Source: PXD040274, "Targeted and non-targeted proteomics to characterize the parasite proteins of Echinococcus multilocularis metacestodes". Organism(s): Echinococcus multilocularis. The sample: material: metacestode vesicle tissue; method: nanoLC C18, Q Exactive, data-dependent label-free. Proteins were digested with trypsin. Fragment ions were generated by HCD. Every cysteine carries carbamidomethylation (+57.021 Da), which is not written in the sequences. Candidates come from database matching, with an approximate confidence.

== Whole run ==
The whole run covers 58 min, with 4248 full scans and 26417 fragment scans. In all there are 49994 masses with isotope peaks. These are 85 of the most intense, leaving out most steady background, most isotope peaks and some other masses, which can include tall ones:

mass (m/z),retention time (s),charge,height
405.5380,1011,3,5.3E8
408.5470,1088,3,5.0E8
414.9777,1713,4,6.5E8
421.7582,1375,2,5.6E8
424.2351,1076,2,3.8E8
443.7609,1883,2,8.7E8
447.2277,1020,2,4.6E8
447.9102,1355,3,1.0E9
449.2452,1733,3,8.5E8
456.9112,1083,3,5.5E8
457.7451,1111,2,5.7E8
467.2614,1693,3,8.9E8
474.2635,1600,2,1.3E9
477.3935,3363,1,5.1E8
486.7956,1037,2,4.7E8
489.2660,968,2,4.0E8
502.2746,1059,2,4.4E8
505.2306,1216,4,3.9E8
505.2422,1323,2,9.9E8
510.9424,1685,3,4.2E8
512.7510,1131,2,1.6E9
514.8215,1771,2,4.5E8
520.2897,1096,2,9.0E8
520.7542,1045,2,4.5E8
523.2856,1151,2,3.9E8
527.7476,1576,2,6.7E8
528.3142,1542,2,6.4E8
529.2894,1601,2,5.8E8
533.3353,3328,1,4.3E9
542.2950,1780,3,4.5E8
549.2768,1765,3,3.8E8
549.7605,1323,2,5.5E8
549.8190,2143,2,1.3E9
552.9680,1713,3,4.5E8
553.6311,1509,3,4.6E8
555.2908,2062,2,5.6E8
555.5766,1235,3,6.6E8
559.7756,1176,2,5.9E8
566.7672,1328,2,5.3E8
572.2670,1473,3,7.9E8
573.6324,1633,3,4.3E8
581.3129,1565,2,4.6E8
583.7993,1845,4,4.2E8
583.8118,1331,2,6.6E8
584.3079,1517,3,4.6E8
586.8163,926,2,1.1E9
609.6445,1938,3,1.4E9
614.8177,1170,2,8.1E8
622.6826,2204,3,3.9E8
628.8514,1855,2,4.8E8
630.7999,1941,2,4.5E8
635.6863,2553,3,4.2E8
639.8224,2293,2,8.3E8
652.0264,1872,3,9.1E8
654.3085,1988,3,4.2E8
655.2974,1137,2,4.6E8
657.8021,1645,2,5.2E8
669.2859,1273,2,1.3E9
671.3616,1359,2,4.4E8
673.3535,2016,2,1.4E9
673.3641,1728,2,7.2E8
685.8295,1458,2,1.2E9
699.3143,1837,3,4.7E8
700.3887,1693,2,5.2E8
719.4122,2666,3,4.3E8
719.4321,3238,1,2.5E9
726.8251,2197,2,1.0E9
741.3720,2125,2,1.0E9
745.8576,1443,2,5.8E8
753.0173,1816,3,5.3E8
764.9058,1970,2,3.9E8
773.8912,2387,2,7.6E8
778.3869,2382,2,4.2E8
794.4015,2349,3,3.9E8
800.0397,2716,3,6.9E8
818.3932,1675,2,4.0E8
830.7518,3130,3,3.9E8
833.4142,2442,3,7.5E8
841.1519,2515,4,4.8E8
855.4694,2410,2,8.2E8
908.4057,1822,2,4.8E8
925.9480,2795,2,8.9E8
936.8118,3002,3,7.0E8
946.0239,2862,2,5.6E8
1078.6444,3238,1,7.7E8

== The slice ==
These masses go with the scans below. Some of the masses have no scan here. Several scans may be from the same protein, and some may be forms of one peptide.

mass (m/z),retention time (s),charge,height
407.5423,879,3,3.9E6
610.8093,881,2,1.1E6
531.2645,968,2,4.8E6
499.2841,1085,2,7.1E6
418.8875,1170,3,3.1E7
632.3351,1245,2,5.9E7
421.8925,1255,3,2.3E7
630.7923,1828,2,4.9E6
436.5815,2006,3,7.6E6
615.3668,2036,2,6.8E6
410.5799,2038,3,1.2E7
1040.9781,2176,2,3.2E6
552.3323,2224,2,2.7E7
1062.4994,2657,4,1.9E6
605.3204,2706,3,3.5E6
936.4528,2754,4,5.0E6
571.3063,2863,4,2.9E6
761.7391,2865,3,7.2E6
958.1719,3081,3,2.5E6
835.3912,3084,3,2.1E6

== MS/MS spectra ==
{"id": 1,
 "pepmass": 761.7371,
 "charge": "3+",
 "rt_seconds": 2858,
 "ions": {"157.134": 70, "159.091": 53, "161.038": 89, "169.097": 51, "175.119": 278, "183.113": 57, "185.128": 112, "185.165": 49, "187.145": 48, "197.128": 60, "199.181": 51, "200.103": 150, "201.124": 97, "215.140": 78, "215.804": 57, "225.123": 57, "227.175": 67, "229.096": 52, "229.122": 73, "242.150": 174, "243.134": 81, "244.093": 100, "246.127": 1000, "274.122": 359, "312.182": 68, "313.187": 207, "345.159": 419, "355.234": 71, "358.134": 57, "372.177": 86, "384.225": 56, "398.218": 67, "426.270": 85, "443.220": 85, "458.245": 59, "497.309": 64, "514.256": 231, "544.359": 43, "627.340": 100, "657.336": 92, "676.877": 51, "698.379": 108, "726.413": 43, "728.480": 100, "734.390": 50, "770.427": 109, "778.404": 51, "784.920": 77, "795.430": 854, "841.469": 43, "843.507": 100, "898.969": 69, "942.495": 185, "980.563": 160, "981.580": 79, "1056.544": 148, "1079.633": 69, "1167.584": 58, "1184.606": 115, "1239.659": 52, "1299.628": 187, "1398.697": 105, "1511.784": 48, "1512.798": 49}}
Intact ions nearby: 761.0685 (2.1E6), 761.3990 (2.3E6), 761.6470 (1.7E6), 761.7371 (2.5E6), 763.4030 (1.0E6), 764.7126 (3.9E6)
Assignments: y1 = 175.119; y2 = 312.182; y3 = 443.220; y4 = 514.256; y5 = 627.340; y6 = 698.379; y7 = 795.430; y7(2+) = 398.218; y8 = 942.495; y9 = 1056.544; y10 = 1184.606; y11 = 1299.628; y12 = 1398.697; y13 = 1511.784; b2 = 274.122; b3 = 345.159; b4 = 458.245; b6 = 657.336; b7 = 770.427; y7-NH3 = 778.404; y10-NH3 = 1167.584; a2 = 246.127; internal IA-CO = 157.134; internal PA = 169.097; internal IA = 185.128; internal LL-CO = 199.181; internal AQ = 200.103; internal LL = 227.175; internal QL = 242.150; internal DQ = 244.093; internal LAQ = 313.187; internal QLL = 355.234; internal DQN = 358.134; internal ALAQ = 384.225; internal LAQL = 426.270; y13 isotope = 1512.798
Leading candidate: CIALAQLLVDQNFPAIAMHR with an M+2 precursor (confidence 99%)
From: RNA helicase (EmuJ_000546900, A0A068Y0Y7)

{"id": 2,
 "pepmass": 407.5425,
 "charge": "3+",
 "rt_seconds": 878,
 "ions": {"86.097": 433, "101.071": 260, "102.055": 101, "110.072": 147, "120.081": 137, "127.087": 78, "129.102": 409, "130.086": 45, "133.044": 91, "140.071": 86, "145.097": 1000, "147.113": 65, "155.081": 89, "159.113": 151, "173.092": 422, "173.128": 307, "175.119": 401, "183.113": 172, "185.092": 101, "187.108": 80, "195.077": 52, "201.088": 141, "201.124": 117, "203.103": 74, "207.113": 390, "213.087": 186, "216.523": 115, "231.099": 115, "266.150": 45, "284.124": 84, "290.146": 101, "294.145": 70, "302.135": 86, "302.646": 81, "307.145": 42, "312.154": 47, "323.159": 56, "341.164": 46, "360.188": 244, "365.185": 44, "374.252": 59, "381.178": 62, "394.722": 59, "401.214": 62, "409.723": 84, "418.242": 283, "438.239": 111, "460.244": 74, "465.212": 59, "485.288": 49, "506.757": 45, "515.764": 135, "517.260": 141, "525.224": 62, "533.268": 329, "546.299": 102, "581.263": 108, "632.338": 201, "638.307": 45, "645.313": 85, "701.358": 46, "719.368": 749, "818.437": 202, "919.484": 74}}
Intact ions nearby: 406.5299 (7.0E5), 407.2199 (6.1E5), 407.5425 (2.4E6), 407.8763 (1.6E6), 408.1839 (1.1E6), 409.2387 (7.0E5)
Assignments: y1 = 175.119; y2 = 290.146; y3 = 418.242; y4 = 533.268; y5 = 632.338; y6 = 719.368; y6(2+) = 360.188; y7 = 818.437; y7(2+) = 409.723; y8 = 919.484; y8(2+) = 460.244; b2 = 173.092; b3 = 302.135; y3-NH3 = 401.214; y6-H2O = 701.358; y9-H2O(2+) = 515.764; b2-H2O = 155.081; b3-H2O = 284.124; a2 = 145.097; internal VS-CO = 159.113; internal TV-CO = 173.128; internal TV-H2O = 183.113; internal VS = 187.108; internal AE = 201.088; internal TV = 201.124; internal ET-CO = 203.103; internal ET-H2O = 213.087; internal ET = 231.099; imm E = 102.055
Leading candidate: TAETVSVDKDR (confidence 99%)
From: ADP-ribosyl cyclase/cyclic ADP-ribose hydrolase (EmuJ_001091600, A0A068YM74)

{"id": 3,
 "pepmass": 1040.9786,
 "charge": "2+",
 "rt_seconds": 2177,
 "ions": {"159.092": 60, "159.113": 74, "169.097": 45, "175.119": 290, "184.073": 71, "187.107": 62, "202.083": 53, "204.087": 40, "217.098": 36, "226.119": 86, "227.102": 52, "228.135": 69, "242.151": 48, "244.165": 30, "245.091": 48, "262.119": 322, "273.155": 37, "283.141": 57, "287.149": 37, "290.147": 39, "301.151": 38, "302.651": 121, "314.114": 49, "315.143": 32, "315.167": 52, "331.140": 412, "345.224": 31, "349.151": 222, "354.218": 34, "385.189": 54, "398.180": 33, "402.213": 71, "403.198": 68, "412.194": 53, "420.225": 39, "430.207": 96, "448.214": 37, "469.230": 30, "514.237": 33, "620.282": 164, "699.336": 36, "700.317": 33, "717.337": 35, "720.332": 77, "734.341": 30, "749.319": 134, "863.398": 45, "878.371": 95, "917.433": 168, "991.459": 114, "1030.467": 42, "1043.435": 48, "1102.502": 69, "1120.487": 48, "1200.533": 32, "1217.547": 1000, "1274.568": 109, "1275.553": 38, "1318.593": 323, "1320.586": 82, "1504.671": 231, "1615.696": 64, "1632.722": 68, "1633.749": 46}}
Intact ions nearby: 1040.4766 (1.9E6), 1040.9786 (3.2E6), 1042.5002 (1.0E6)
Assignments: y1 = 175.119; y2 = 290.147; y5 = 620.282; y6 = 749.319; y7 = 878.371; y8 = 991.459; y9 = 1120.487; y10 = 1217.547; y11 = 1318.593; y12 = 1504.671; y13 = 1632.722; b2 = 262.119; b3 = 349.151; b4 = 448.214; b7 = 863.398; y10-NH3 = 1200.533; y13-NH3 = 1615.696; b2-NH3 = 245.091; b3-H2O = 331.140; b4-H2O = 430.207; a4 = 420.225; internal SV-CO = 159.113; internal SV-H2O = 169.097; internal NS-H2O = 184.073; internal SV = 187.107; internal NS = 202.083; internal PE = 227.102; internal VQ = 228.135; internal NSV-H2O = 283.141; internal QW-CO = 287.149; internal NSV = 301.151; internal QW = 315.143; internal SVQ = 315.167; internal WTP = 385.189; internal PELE = 469.230; imm W = 159.092
Leading candidate: FNSVQWTPELEEGCIDR with an M+1 precursor (confidence 99%)
From: ADP-ribosyl cyclase/cyclic ADP-ribose hydrolase (EmuJ_001091600, A0A068YM74)

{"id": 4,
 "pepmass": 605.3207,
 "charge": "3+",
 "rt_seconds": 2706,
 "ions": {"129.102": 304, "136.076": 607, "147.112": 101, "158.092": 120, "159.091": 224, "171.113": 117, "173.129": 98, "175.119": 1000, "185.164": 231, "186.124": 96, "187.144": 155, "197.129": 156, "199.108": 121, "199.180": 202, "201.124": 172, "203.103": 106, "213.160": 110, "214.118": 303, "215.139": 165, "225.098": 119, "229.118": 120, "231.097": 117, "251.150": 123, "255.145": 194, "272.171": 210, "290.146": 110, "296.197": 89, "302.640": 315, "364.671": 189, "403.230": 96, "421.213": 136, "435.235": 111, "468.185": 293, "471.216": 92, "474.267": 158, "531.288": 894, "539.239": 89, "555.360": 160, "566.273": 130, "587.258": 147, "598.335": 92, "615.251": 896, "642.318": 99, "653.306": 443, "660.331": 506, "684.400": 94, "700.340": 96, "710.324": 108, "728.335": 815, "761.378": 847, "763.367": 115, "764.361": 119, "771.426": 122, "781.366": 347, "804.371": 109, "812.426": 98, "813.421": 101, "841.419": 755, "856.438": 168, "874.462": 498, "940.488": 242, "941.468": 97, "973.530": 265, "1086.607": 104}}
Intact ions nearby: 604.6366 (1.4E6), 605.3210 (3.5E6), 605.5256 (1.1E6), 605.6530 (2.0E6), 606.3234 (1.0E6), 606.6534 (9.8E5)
Assignments: y1 = 175.119; y2 = 290.146; y3 = 403.230; y4 = 474.267; y5 = 531.288; y6 = 660.331; y7 = 761.378; y8 = 874.462; y9 = 973.530; y10 = 1086.607; b2 = 225.098; b4 = 468.185; b5 = 615.251; b6 = 728.335; b6(2+) = 364.671; b7 = 841.419; b7(2+) = 421.213; b8 = 940.488; y1-NH3 = 158.092; y6-H2O = 642.318; b6-H2O = 710.324; a5 = 587.258; a6 = 700.340; a7 = 813.421; internal LV-CO = 185.164; internal LT-CO = 187.144; internal LT-H2O = 197.129; internal LD-CO = 201.124; internal TE-CO = 203.103; internal LV = 213.160; internal LT = 215.139; internal LD = 229.118; internal TE = 231.097
Leading candidate: HSENFILVLTEGALDR (confidence 99%)
From: ADP-ribosyl cyclase/cyclic ADP-ribose hydrolase (EmuJ_001091600, A0A068YM74)
Looks chimeric with: VNVEIETFVQSMYPR [z=3] - b2 = 214.118; y2 = 272.171; y3 = 435.235; y4 = 566.273; y5 = 653.306; y6 = 781.366

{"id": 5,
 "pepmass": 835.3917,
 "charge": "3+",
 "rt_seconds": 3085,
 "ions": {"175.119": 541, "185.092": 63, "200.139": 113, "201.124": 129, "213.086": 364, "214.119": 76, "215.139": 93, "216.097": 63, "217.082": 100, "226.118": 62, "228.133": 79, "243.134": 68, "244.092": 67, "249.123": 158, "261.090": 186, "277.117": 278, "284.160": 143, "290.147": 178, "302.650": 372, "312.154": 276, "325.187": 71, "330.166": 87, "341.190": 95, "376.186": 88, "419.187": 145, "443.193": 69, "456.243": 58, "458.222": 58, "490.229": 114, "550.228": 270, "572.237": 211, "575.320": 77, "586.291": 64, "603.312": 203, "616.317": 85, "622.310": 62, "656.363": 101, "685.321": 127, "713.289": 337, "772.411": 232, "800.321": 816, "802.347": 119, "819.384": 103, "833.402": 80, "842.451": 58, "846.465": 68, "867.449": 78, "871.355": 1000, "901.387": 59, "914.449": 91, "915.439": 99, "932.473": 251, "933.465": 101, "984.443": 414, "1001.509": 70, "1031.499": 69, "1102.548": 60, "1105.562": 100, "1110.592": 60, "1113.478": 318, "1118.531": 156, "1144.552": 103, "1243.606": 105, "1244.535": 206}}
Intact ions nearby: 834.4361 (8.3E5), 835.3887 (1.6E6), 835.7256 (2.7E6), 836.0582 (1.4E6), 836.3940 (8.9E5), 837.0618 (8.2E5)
Assignments: y1 = 175.119; y2 = 290.147; y3 = 419.187; y4 = 550.228; y5 = 713.289; y6 = 800.321; y7 = 871.355; y8 = 984.443; y9 = 1113.478; b2 = 277.117; b3 = 376.186; b4 = 490.229; b5 = 603.312; b7 = 819.384; b8 = 932.473; b10 = 1144.552; b11 = 1243.606; b5-NH3 = 586.291; b8-H2O = 914.449; b8-NH3 = 915.439; a2 = 249.123; a5 = 575.320; internal PD-CO = 185.092; internal NI-CO = 200.139; internal IS = 201.124; internal PD = 213.086; internal VN = 214.119; internal EL-CO = 215.139; internal SE = 217.082; internal NI = 228.133; internal EL = 243.134; internal ME = 261.090; internal PDV = 312.154; internal ISE = 330.166; internal EVNI = 456.243
Leading candidate: FEVNISELPDVM(ox)EIASYMEDR with an M+1 precursor (confidence 90%)
From: RNA helicase (EmuJ_000546900, A0A068Y0Y7)

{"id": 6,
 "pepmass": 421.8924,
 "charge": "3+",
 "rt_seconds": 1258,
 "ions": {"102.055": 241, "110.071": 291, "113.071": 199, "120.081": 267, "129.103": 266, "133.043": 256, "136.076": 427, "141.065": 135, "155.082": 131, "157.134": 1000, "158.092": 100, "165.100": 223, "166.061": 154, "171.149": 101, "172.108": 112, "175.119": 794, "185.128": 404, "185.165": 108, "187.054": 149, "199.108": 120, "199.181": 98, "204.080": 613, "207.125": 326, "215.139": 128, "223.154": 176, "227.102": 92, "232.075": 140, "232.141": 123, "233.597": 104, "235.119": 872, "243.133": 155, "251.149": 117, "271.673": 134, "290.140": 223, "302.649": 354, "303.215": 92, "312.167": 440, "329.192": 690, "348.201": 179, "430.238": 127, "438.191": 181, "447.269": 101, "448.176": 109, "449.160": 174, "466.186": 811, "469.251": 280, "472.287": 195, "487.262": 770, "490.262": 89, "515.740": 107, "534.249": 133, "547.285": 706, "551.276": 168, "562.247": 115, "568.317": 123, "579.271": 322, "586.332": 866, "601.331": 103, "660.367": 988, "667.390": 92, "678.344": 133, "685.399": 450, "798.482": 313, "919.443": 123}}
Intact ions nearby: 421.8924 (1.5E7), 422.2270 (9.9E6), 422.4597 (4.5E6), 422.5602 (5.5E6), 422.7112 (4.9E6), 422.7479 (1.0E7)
Assignments: y1 = 175.119; y2 = 232.141; y3 = 329.192; y3(2+) = 165.100; y4 = 430.238; y5 = 487.262; y6 = 586.332; y7 = 685.399; y8 = 798.482; b2 = 232.075; b4 = 466.186; b4(2+) = 233.597; b5 = 579.271; b5(2+) = 290.140; b6 = 678.344; y1-NH3 = 158.092; y3-NH3 = 312.167; y5-H2O = 469.251; y6-H2O = 568.317; y7-H2O = 667.390; b4-H2O = 448.176; a1 = 133.043; a2 = 204.080; a4 = 438.191; a5 = 551.276; internal PG = 155.082; internal TP = 199.108; internal PH-CO = 207.125; internal HI-CO = 223.154; internal PH = 235.119; internal HI = 251.149; internal PHI = 348.201; internal PHIV = 447.269; imm H = 110.071
Leading candidate: CAPHIVVGTPGR (confidence 99%)
From: RNA helicase (EmuJ_000546900, A0A068Y0Y7)

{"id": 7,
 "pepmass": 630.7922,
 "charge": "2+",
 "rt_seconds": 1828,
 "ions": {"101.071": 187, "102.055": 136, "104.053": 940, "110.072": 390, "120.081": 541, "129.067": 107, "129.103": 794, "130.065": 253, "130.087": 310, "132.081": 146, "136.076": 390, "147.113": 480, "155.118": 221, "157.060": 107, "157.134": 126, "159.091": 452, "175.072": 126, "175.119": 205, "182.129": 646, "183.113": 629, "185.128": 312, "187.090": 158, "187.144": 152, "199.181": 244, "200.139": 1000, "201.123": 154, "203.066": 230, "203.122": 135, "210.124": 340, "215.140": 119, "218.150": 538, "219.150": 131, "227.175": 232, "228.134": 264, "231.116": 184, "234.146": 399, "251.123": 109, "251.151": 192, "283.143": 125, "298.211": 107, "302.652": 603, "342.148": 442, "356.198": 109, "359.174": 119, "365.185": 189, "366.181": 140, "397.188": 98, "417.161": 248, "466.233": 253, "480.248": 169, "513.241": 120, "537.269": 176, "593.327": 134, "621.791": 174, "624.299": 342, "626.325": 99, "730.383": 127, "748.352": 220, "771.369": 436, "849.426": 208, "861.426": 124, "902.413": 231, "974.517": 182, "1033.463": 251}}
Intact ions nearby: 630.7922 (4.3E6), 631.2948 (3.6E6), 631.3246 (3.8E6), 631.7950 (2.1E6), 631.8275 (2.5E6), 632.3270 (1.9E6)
Assignments: y1 = 147.113; y2 = 234.146; y3 = 365.185; y4 = 466.233; y5 = 537.269; y6 = 624.299; y7 = 771.369; y8 = 902.413; b2 = 228.134; b3 = 359.174; y1-H2O = 129.103; y1-NH3 = 130.087; b2-H2O = 210.124; b3-NH3 = 342.148; a1 = 101.071; a2 = 200.139; p-H2O(2+) = 621.791; internal VM-CO = 203.122; internal VM = 231.116; imm M = 104.053; imm F = 120.081
Leading candidate: QVMMFSATMSK (confidence 99%)
From: RNA helicase (EmuJ_000546900, A0A068Y0Y7)

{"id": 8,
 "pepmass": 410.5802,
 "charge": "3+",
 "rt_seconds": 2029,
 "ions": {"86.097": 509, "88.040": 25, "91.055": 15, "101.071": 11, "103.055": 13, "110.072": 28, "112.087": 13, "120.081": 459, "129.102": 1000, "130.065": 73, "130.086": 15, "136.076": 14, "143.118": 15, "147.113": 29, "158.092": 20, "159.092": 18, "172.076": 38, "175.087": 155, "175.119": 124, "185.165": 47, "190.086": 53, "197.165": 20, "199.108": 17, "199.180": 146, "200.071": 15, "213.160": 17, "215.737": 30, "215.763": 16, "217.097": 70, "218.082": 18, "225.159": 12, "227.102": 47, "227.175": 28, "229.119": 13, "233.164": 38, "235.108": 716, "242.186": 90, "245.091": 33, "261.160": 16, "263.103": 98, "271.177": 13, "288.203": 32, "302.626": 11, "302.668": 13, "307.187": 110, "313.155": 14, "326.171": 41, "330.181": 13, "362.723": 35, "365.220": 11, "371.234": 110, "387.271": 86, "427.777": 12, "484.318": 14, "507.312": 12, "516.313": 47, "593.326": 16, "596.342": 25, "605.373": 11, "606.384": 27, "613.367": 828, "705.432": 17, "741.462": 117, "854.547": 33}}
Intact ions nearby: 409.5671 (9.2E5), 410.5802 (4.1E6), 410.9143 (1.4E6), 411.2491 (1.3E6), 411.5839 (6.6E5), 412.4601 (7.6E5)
Assignments: y1 = 175.119; y2 = 288.203; y3 = 387.271; y4 = 516.313; y5 = 613.367; y5(2+) = 307.187; y6 = 741.462; y6(2+) = 371.234; y7 = 854.547; y7(2+) = 427.777; y8(2+) = 484.318; b2 = 263.103; y1-NH3 = 158.092; y2-NH3 = 271.177; y5-NH3 = 596.342; y6-NH3(2+) = 362.723; b2-H2O = 245.091; a1 = 88.040; a2 = 235.108; internal VL-CO = 185.165; internal PE-CO = 199.108; internal IL-CO = 199.180; internal VL = 213.160; internal PE = 227.102; internal IL = 227.175; internal EV = 229.119; internal FI-CO = 233.164; internal LK = 242.186; internal FI = 261.160; internal PEV = 326.171; imm L/I = 86.097; imm R-NH3 = 112.087; imm F = 120.081
Leading candidate: DFILKPEVLR (confidence 99%)
From: RNA helicase (EmuJ_000546900, A0A068Y0Y7)

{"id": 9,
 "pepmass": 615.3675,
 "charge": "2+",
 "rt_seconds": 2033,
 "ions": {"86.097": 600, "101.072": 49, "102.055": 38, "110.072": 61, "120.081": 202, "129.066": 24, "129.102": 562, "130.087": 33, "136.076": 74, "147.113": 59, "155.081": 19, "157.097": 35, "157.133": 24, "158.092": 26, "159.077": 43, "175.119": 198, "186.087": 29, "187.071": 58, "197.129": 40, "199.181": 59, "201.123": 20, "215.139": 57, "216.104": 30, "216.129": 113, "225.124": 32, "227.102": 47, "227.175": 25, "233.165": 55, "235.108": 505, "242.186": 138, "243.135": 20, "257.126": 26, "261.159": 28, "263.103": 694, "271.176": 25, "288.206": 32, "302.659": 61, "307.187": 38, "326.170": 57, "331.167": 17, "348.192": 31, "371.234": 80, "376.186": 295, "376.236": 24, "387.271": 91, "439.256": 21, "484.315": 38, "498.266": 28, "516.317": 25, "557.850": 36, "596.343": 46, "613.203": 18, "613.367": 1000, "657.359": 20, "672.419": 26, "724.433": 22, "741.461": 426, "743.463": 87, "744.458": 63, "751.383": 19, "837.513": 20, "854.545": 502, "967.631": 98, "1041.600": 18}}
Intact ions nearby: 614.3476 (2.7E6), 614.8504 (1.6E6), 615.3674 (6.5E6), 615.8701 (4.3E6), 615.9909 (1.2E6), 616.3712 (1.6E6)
Same neutral mass as scan 8, in a different charge state and at about the same time. The peaks in common include that scan's y3, y4, y5, y5(2+), y6, y6(2+), y7 and y8(2+).
Assignments: y1 = 175.119; y2 = 288.206; y3 = 387.271; y4 = 516.317; y5 = 613.367; y5(2+) = 307.187; y6 = 741.461; y6(2+) = 371.234; y7 = 854.545; y8 = 967.631; y8(2+) = 484.315; y9(2+) = 557.850; b2 = 263.103; b3 = 376.186; y1-NH3 = 158.092; y2-NH3 = 271.176; y5-NH3 = 596.343; y6-NH3 = 724.433; y7-NH3 = 837.513; a2 = 235.108; a3 = 348.192; internal IL-CO = 199.181; internal PE = 227.102; internal IL = 227.175; internal FI-CO = 233.165; internal LK = 242.186; internal FI = 261.159; internal PEV = 326.170; internal PEVL = 439.256; imm L/I = 86.097; imm E = 102.055; imm F = 120.081
Leading candidate: DFILKPEVLR (confidence 99%)
From: RNA helicase (EmuJ_000546900, A0A068Y0Y7)

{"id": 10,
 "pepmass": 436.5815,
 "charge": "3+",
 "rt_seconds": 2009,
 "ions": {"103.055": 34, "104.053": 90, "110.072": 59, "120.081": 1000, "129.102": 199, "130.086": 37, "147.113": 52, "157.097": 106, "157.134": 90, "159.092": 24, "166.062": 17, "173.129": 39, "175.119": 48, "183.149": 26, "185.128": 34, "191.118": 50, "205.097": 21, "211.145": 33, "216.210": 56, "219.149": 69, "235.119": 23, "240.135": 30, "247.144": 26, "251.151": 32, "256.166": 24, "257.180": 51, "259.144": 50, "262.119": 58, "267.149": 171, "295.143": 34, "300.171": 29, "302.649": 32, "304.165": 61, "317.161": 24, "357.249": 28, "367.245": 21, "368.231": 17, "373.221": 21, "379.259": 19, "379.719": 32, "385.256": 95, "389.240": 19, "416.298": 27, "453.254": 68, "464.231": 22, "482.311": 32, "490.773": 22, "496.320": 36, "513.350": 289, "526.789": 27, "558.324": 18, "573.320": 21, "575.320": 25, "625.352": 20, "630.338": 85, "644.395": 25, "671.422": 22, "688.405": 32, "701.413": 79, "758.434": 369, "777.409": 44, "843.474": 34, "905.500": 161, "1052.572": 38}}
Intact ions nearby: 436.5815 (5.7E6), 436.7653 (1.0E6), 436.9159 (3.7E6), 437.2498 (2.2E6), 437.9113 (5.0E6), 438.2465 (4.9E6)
Assignments: y1 = 147.113; y3 = 416.298; y4 = 513.350; y4(2+) = 257.180; y5 = 644.395; y6 = 701.413; y7 = 758.434; y7(2+) = 379.719; y8 = 905.500; y8(2+) = 453.254; y9 = 1052.572; y9(2+) = 526.789; b2 = 157.097; b3 = 256.166; y1-NH3 = 130.086; y4-NH3 = 496.320; a2 = 129.102; internal PL-CO = 183.149; internal FG = 205.097; internal PL = 211.145; internal VF-CO = 219.149; internal VF = 247.144; internal FGG = 262.119; internal FF-CO = 267.149; internal FF = 295.143; internal GVF = 304.165; internal PLR = 367.245; imm M = 104.053; imm F = 120.081
Leading candidate: VGVFFGGMPLRK (confidence 99%)
From: RNA helicase (EmuJ_000546900, A0A068Y0Y7)

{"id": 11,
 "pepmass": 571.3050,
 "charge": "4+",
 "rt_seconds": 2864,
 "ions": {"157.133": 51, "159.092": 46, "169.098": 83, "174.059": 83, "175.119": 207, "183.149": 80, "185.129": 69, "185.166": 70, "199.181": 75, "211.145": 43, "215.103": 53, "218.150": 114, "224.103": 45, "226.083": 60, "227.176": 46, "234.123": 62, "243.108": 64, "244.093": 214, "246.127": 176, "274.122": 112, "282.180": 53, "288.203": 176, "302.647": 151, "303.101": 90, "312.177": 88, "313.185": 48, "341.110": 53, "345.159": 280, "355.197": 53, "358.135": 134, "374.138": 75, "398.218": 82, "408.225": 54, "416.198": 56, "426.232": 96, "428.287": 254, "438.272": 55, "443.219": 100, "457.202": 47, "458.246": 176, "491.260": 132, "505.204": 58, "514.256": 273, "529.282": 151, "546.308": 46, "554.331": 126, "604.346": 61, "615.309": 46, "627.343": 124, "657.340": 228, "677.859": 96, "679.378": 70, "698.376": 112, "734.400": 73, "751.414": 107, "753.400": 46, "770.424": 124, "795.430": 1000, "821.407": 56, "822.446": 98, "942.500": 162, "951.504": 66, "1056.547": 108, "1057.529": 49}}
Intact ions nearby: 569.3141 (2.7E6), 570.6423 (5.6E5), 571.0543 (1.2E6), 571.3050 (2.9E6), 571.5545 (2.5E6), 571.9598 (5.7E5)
Assignments: y1 = 175.119; y2 = 312.177; y3 = 443.219; y4 = 514.256; y5 = 627.343; y6 = 698.376; y7 = 795.430; y7(2+) = 398.218; y8 = 942.500; y9 = 1056.547; b2 = 274.122; b3 = 345.159; b4 = 458.246; b5 = 529.282; b6 = 657.340; b7 = 770.424; b7-NH3 = 753.400; a2 = 246.127; internal IA-CO = 157.133; internal PA = 169.098; internal IA = 185.129; internal LL-CO = 199.181; internal VD = 215.103; internal LL = 227.176; internal QN = 243.108; internal DQ = 244.093; internal PAI = 282.180; internal LAQ = 313.185; internal DQN = 358.135; internal VDQN = 457.202; internal DQNF = 505.204
Leading candidate: CIALAQLLVDQNFPAIAMHR with an M+1 precursor (confidence 98%)
From: RNA helicase (EmuJ_000546900, A0A068Y0Y7)

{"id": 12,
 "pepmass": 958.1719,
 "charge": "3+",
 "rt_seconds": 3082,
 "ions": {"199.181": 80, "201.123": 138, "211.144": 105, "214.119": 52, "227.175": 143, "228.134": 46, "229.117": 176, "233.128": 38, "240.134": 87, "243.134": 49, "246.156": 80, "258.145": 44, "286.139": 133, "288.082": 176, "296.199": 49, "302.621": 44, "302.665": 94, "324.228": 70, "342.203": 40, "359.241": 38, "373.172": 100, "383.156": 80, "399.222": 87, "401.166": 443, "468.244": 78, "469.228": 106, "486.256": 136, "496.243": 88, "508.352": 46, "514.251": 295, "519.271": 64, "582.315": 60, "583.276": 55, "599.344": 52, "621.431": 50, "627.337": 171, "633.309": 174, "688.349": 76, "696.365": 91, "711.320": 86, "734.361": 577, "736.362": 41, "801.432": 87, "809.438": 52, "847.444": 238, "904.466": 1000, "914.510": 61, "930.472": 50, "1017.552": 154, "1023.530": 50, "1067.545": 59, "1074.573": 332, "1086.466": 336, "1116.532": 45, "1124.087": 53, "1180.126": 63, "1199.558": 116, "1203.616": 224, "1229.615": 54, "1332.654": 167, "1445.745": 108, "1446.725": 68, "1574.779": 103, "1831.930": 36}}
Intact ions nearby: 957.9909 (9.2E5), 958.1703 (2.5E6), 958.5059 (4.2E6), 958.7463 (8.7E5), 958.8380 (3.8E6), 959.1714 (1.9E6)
Assignments: y2 = 246.156; y3 = 359.241; y4 = 519.271; y5 = 633.309; y6 = 734.361; y7 = 847.444; y8 = 904.466; y9 = 1017.552; y10 = 1074.573; y11 = 1203.616; y12 = 1332.654; y13 = 1445.745; y14 = 1574.779; y16 = 1831.930; y18(2+) = 1023.530; y21(2+) = 1180.126; b2 = 229.117; b3 = 286.139; b4 = 401.166; b5 = 514.251; b6 = 627.337; b4-H2O = 383.156; b5-H2O = 496.243; b8-H2O = 809.438; a2 = 201.123; a3 = 258.145; a4 = 373.172; a5 = 486.256; a6 = 599.344; internal IL-CO = 199.181; internal IL = 227.175; internal GLG = 228.134; internal EL = 243.134; internal DGD = 288.082; internal DIL = 342.203; internal GDIL = 399.222
Leading candidate: IDGDILLSLTEKELEEGLGITNCIAR (confidence 99%)
From: ADP-ribosyl cyclase/cyclic ADP-ribose hydrolase (EmuJ_001091600, A0A068YM74)

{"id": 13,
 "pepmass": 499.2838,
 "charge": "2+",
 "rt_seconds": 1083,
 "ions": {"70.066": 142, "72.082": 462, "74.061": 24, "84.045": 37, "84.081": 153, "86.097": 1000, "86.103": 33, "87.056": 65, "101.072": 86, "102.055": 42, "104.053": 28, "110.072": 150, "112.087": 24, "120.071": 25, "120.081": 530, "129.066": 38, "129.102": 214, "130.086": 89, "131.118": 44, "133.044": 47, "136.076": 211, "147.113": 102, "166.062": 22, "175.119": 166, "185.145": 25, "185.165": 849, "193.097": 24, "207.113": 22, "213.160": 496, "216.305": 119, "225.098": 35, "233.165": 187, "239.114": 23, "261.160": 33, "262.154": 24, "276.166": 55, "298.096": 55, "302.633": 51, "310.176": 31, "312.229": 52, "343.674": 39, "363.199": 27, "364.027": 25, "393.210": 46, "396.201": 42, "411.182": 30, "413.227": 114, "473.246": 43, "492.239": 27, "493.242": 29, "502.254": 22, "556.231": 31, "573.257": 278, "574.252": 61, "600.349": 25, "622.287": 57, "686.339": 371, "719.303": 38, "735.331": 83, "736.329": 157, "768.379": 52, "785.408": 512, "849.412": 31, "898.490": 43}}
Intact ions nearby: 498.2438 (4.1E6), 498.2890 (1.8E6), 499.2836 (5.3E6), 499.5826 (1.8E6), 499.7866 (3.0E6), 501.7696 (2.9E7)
Assignments: y1 = 175.119; y2 = 276.166; y3 = 413.227; y4 = 573.257; y5 = 686.339; y5(2+) = 343.674; y6 = 785.408; y6(2+) = 393.210; y7 = 898.490; b2 = 213.160; b3 = 312.229; y3-NH3 = 396.201; y4-NH3 = 556.231; y6-NH3 = 768.379; a2 = 185.165; internal HT = 239.114; internal CH = 298.096; internal LCH = 411.182; imm V = 72.082; imm T = 74.061; imm L/I = 86.097; imm H = 110.072; imm R-NH3 = 112.087; imm C(cam) = 133.044
Leading candidate: VIVLCHTR (confidence 99%)
From: RNA helicase (EmuJ_000546900, A0A068Y0Y7)

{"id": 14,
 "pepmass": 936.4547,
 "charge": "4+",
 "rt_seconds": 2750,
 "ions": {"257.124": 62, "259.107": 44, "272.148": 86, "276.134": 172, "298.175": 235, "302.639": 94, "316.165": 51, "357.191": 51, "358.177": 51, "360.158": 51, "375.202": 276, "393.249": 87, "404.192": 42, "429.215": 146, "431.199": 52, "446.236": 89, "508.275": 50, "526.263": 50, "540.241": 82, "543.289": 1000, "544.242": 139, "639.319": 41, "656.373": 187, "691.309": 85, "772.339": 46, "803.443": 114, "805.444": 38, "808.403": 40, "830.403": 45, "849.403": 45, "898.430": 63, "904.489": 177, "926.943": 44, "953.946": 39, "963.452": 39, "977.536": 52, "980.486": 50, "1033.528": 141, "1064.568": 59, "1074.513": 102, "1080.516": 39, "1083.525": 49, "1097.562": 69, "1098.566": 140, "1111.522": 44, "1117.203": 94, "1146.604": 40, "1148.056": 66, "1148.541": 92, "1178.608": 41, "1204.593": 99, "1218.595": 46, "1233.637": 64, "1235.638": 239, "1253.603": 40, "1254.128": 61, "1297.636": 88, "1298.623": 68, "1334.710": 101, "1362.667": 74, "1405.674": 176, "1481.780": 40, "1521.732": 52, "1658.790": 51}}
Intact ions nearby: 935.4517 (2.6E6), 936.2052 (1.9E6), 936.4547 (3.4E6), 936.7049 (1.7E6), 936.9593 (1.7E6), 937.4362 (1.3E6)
Assignments: y4 = 446.236; y5 = 543.289; y5(2+) = 272.148; y6 = 656.373; y7 = 803.443; y8 = 904.489; y9 = 1033.528; y10 = 1146.604; y11 = 1233.637; y13 = 1521.732; y14 = 1658.790; y15(2+) = 898.430; y18(2+) = 1083.525; y19(2+) = 1148.056; y20(2+) = 1204.593; y21(2+) = 1254.128; y22(2+) = 1297.636; y24(2+) = 1405.674; b3 = 375.202; y5-NH3 = 526.263; y16-H2O(2+) = 953.946; y18-H2O(2+) = 1074.513; b3-H2O = 357.191; b3-NH3 = 358.177; internal QQ = 257.124; internal FQ = 276.134; internal FQQ = 404.192
Leading candidate: NLFQQSNVSESVLEQIEHHCQSLETFLPPSSR with an M+2 precursor (confidence 75%); else NLFQQSN(deam)VSESVLEQIEHHCQSLETFLPPSSR with an M+1 precursor (confidence 15%)
Either deamidation, or the instrument picked a heavier isotope.
From: ADP-ribosyl cyclase/cyclic ADP-ribose hydrolase (EmuJ_001091600, A0A068YM74)

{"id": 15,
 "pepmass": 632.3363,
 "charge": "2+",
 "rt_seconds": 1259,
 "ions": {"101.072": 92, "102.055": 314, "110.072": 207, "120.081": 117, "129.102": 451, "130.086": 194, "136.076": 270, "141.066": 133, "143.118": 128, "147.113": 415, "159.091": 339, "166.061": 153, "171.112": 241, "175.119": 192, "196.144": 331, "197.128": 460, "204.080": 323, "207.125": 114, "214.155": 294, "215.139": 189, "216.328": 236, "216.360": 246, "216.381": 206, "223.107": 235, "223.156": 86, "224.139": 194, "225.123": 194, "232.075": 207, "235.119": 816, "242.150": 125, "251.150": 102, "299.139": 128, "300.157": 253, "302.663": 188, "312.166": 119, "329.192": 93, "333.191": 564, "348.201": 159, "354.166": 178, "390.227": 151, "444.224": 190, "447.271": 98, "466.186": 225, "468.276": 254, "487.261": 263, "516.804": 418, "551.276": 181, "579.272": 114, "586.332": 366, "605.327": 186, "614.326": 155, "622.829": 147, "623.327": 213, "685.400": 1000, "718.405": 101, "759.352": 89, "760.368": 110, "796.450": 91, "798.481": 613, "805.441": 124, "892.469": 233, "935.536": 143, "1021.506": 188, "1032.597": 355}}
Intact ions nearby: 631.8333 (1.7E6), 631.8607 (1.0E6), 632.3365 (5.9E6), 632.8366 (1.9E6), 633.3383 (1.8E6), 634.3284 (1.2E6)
The same neutral mass as scan 6, in a different charge state and at about the same time. Shared peaks include scan 6's b4, b5, y1, y3, y5, y6, y7 and y8.
Assignments: y1 = 175.119; y3 = 329.192; y5 = 487.261; y6 = 586.332; y7 = 685.400; y8 = 798.481; y9 = 935.536; y9(2+) = 468.276; y10 = 1032.597; y10(2+) = 516.804; b2 = 232.075; b4 = 466.186; b5 = 579.272; y3-NH3 = 312.166; a2 = 204.080; a5 = 551.276; p-H2O(2+) = 623.327; internal PHI = 348.201; internal PHIV = 447.271; imm H = 110.072
Leading candidate: CAPHIVVGTPGR (confidence 99%)
From: RNA helicase (EmuJ_000546900, A0A068Y0Y7)

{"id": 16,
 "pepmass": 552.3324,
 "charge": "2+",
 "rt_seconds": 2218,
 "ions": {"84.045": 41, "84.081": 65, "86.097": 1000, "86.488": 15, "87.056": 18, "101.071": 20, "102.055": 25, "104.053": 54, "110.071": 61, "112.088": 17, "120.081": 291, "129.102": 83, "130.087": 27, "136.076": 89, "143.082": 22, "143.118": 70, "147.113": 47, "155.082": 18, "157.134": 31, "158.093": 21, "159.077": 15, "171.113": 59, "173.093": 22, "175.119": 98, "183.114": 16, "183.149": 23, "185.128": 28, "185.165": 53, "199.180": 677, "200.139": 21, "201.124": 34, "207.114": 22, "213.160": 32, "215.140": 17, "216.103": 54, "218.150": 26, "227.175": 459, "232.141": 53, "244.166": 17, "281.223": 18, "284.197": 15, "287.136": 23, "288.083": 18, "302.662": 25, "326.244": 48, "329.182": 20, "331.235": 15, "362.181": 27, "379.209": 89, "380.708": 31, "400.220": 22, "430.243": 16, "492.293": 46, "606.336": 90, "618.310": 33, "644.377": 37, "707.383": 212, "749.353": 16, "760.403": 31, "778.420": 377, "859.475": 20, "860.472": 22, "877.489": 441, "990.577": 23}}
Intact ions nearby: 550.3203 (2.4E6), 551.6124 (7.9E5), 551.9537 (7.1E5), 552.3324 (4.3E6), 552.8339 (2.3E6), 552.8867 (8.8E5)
Assignments: y1 = 175.119; y2 = 232.141; y3 = 379.209; y4 = 492.293; y5 = 606.336; y6 = 707.383; y7 = 778.420; y8 = 877.489; y9 = 990.577; b2 = 227.175; b3 = 326.244; y1-NH3 = 158.093; y3-NH3 = 362.181; y7-H2O = 760.403; y7-H2O(2+) = 380.708; y8-H2O = 859.475; y8-H2O(2+) = 430.243; a2 = 199.180; internal VA-CO = 143.118; internal AT-H2O = 155.082; internal VA = 171.113; internal AT = 173.093; internal LV-CO = 185.165; internal LV = 213.160; internal LVA = 284.197; internal ATN = 287.136; internal TNL = 329.182; internal ATNL = 400.220; imm L/I = 86.097; imm N = 87.056; imm R-NH3 = 112.088; imm F = 120.081; y8-H2O isotope = 860.472
Leading candidate: LLVATNLFGR (confidence 99%)
From: RNA helicase (EmuJ_000546900, A0A068Y0Y7)

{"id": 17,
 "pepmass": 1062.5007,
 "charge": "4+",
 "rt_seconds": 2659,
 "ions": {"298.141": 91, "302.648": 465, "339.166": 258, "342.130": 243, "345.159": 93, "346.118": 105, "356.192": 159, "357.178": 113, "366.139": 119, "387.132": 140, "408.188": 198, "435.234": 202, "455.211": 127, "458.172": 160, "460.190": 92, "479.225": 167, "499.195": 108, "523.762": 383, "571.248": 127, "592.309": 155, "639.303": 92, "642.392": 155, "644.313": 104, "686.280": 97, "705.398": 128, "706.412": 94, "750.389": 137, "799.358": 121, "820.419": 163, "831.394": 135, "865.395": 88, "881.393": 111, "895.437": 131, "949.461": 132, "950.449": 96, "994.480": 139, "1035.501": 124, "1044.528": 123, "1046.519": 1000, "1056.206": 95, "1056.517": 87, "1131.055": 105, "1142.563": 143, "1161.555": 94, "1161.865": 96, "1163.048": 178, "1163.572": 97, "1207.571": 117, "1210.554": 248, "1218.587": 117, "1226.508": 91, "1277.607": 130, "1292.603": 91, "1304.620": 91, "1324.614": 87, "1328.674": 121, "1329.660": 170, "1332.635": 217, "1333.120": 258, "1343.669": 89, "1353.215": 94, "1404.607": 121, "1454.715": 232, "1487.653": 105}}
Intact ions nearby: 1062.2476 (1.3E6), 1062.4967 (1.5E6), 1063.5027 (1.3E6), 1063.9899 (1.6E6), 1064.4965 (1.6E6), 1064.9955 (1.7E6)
Assignments: y5 = 592.309; y6 = 705.398; y7 = 820.419; y8 = 949.461; y9 = 1046.519; y9(2+) = 523.762; y23(2+) = 1332.635; b3 = 357.178; y10-NH3 = 1142.563; b3-H2O = 339.166; b4-H2O = 499.195; internal PED = 342.130; internal CAL = 345.159; internal NCA = 346.118; internal LPED = 455.211; internal PEDICA = 686.280
Leading candidate: EINCALENNCHIIPLSDRFDWGNTDTLPEDICAITK with an M+2 precursor (confidence 55%); else none of these (confidence 45%)
From: ADP-ribosyl cyclase/cyclic ADP-ribose hydrolase (EmuJ_001091600, A0A068YM74), if the peptide is right

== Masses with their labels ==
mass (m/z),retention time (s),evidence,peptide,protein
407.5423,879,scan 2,TAETVSVDKDR,ADP-ribosyl cyclase/cyclic ADP-ribose hydrolase (A0A068YM74)
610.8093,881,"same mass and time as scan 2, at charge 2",TAETVSVDKDR,ADP-ribosyl cyclase/cyclic ADP-ribose hydrolase (A0A068YM74)
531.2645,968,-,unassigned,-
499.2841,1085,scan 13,VIVLCHTR,RNA helicase (A0A068Y0Y7)
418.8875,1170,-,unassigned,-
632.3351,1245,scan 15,CAPHIVVGTPGR,RNA helicase (A0A068Y0Y7)
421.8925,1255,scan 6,CAPHIVVGTPGR,RNA helicase (A0A068Y0Y7)
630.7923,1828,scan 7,QVMMFSATMSK,RNA helicase (A0A068Y0Y7)
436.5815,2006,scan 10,VGVFFGGMPLRK,RNA helicase (A0A068Y0Y7)
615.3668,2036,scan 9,DFILKPEVLR,RNA helicase (A0A068Y0Y7)
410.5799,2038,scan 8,DFILKPEVLR,RNA helicase (A0A068Y0Y7)
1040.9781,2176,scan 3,FNSVQWTPELEEGCIDR with an M+1 precursor,ADP-ribosyl cyclase/cyclic ADP-ribose hydrolase (A0A068YM74)
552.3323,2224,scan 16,LLVATNLFGR,RNA helicase (A0A068Y0Y7)
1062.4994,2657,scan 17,EINCALENNCHIIPLSDRFDWGNTDTLPEDICAITK with an M+2 precursor (uncertain),"ADP-ribosyl cyclase/cyclic ADP-ribose hydrolase (A0A068YM74), if the peptide is right"
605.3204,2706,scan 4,HSENFILVLTEGALDR,ADP-ribosyl cyclase/cyclic ADP-ribose hydrolase (A0A068YM74)
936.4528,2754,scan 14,NLFQQSNVSESVLEQIEHHCQSLETFLPPSSR with an M+2 precursor (uncertain),ADP-ribosyl cyclase/cyclic ADP-ribose hydrolase (A0A068YM74)
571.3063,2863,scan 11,CIALAQLLVDQNFPAIAMHR with an M+1 precursor,RNA helicase (A0A068Y0Y7)
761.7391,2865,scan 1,CIALAQLLVDQNFPAIAMHR with an M+2 precursor,RNA helicase (A0A068Y0Y7)
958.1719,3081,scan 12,IDGDILLSLTEKELEEGLGITNCIAR,ADP-ribosyl cyclase/cyclic ADP-ribose hydrolase (A0A068YM74)
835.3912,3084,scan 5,FEVNISELPDVM(ox)EIASYMEDR with an M+1 precursor,RNA helicase (A0A068Y0Y7)

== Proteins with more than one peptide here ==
- Scans 1, 5, 6, 7, 8, 9, 10, 11, 13, 15 and 16: 8 peptides of RNA helicase (EmuJ_000546900, A0A068Y0Y7). These scans cover residues 47-56, 115-122, 144-155, 163-174, 222-232, 299-318, 339-348 and 406-426 of its 426 residues.
- Scans 2, 3, 4, 12 and 14: 5 peptides of ADP-ribosyl cyclase/cyclic ADP-ribose hydrolase (EmuJ_001091600, A0A068YM74). These scans cover residues 132-163, 540-565, 607-617, 753-768 and 817-833 of its 849 residues. Scan 17 may belong here too.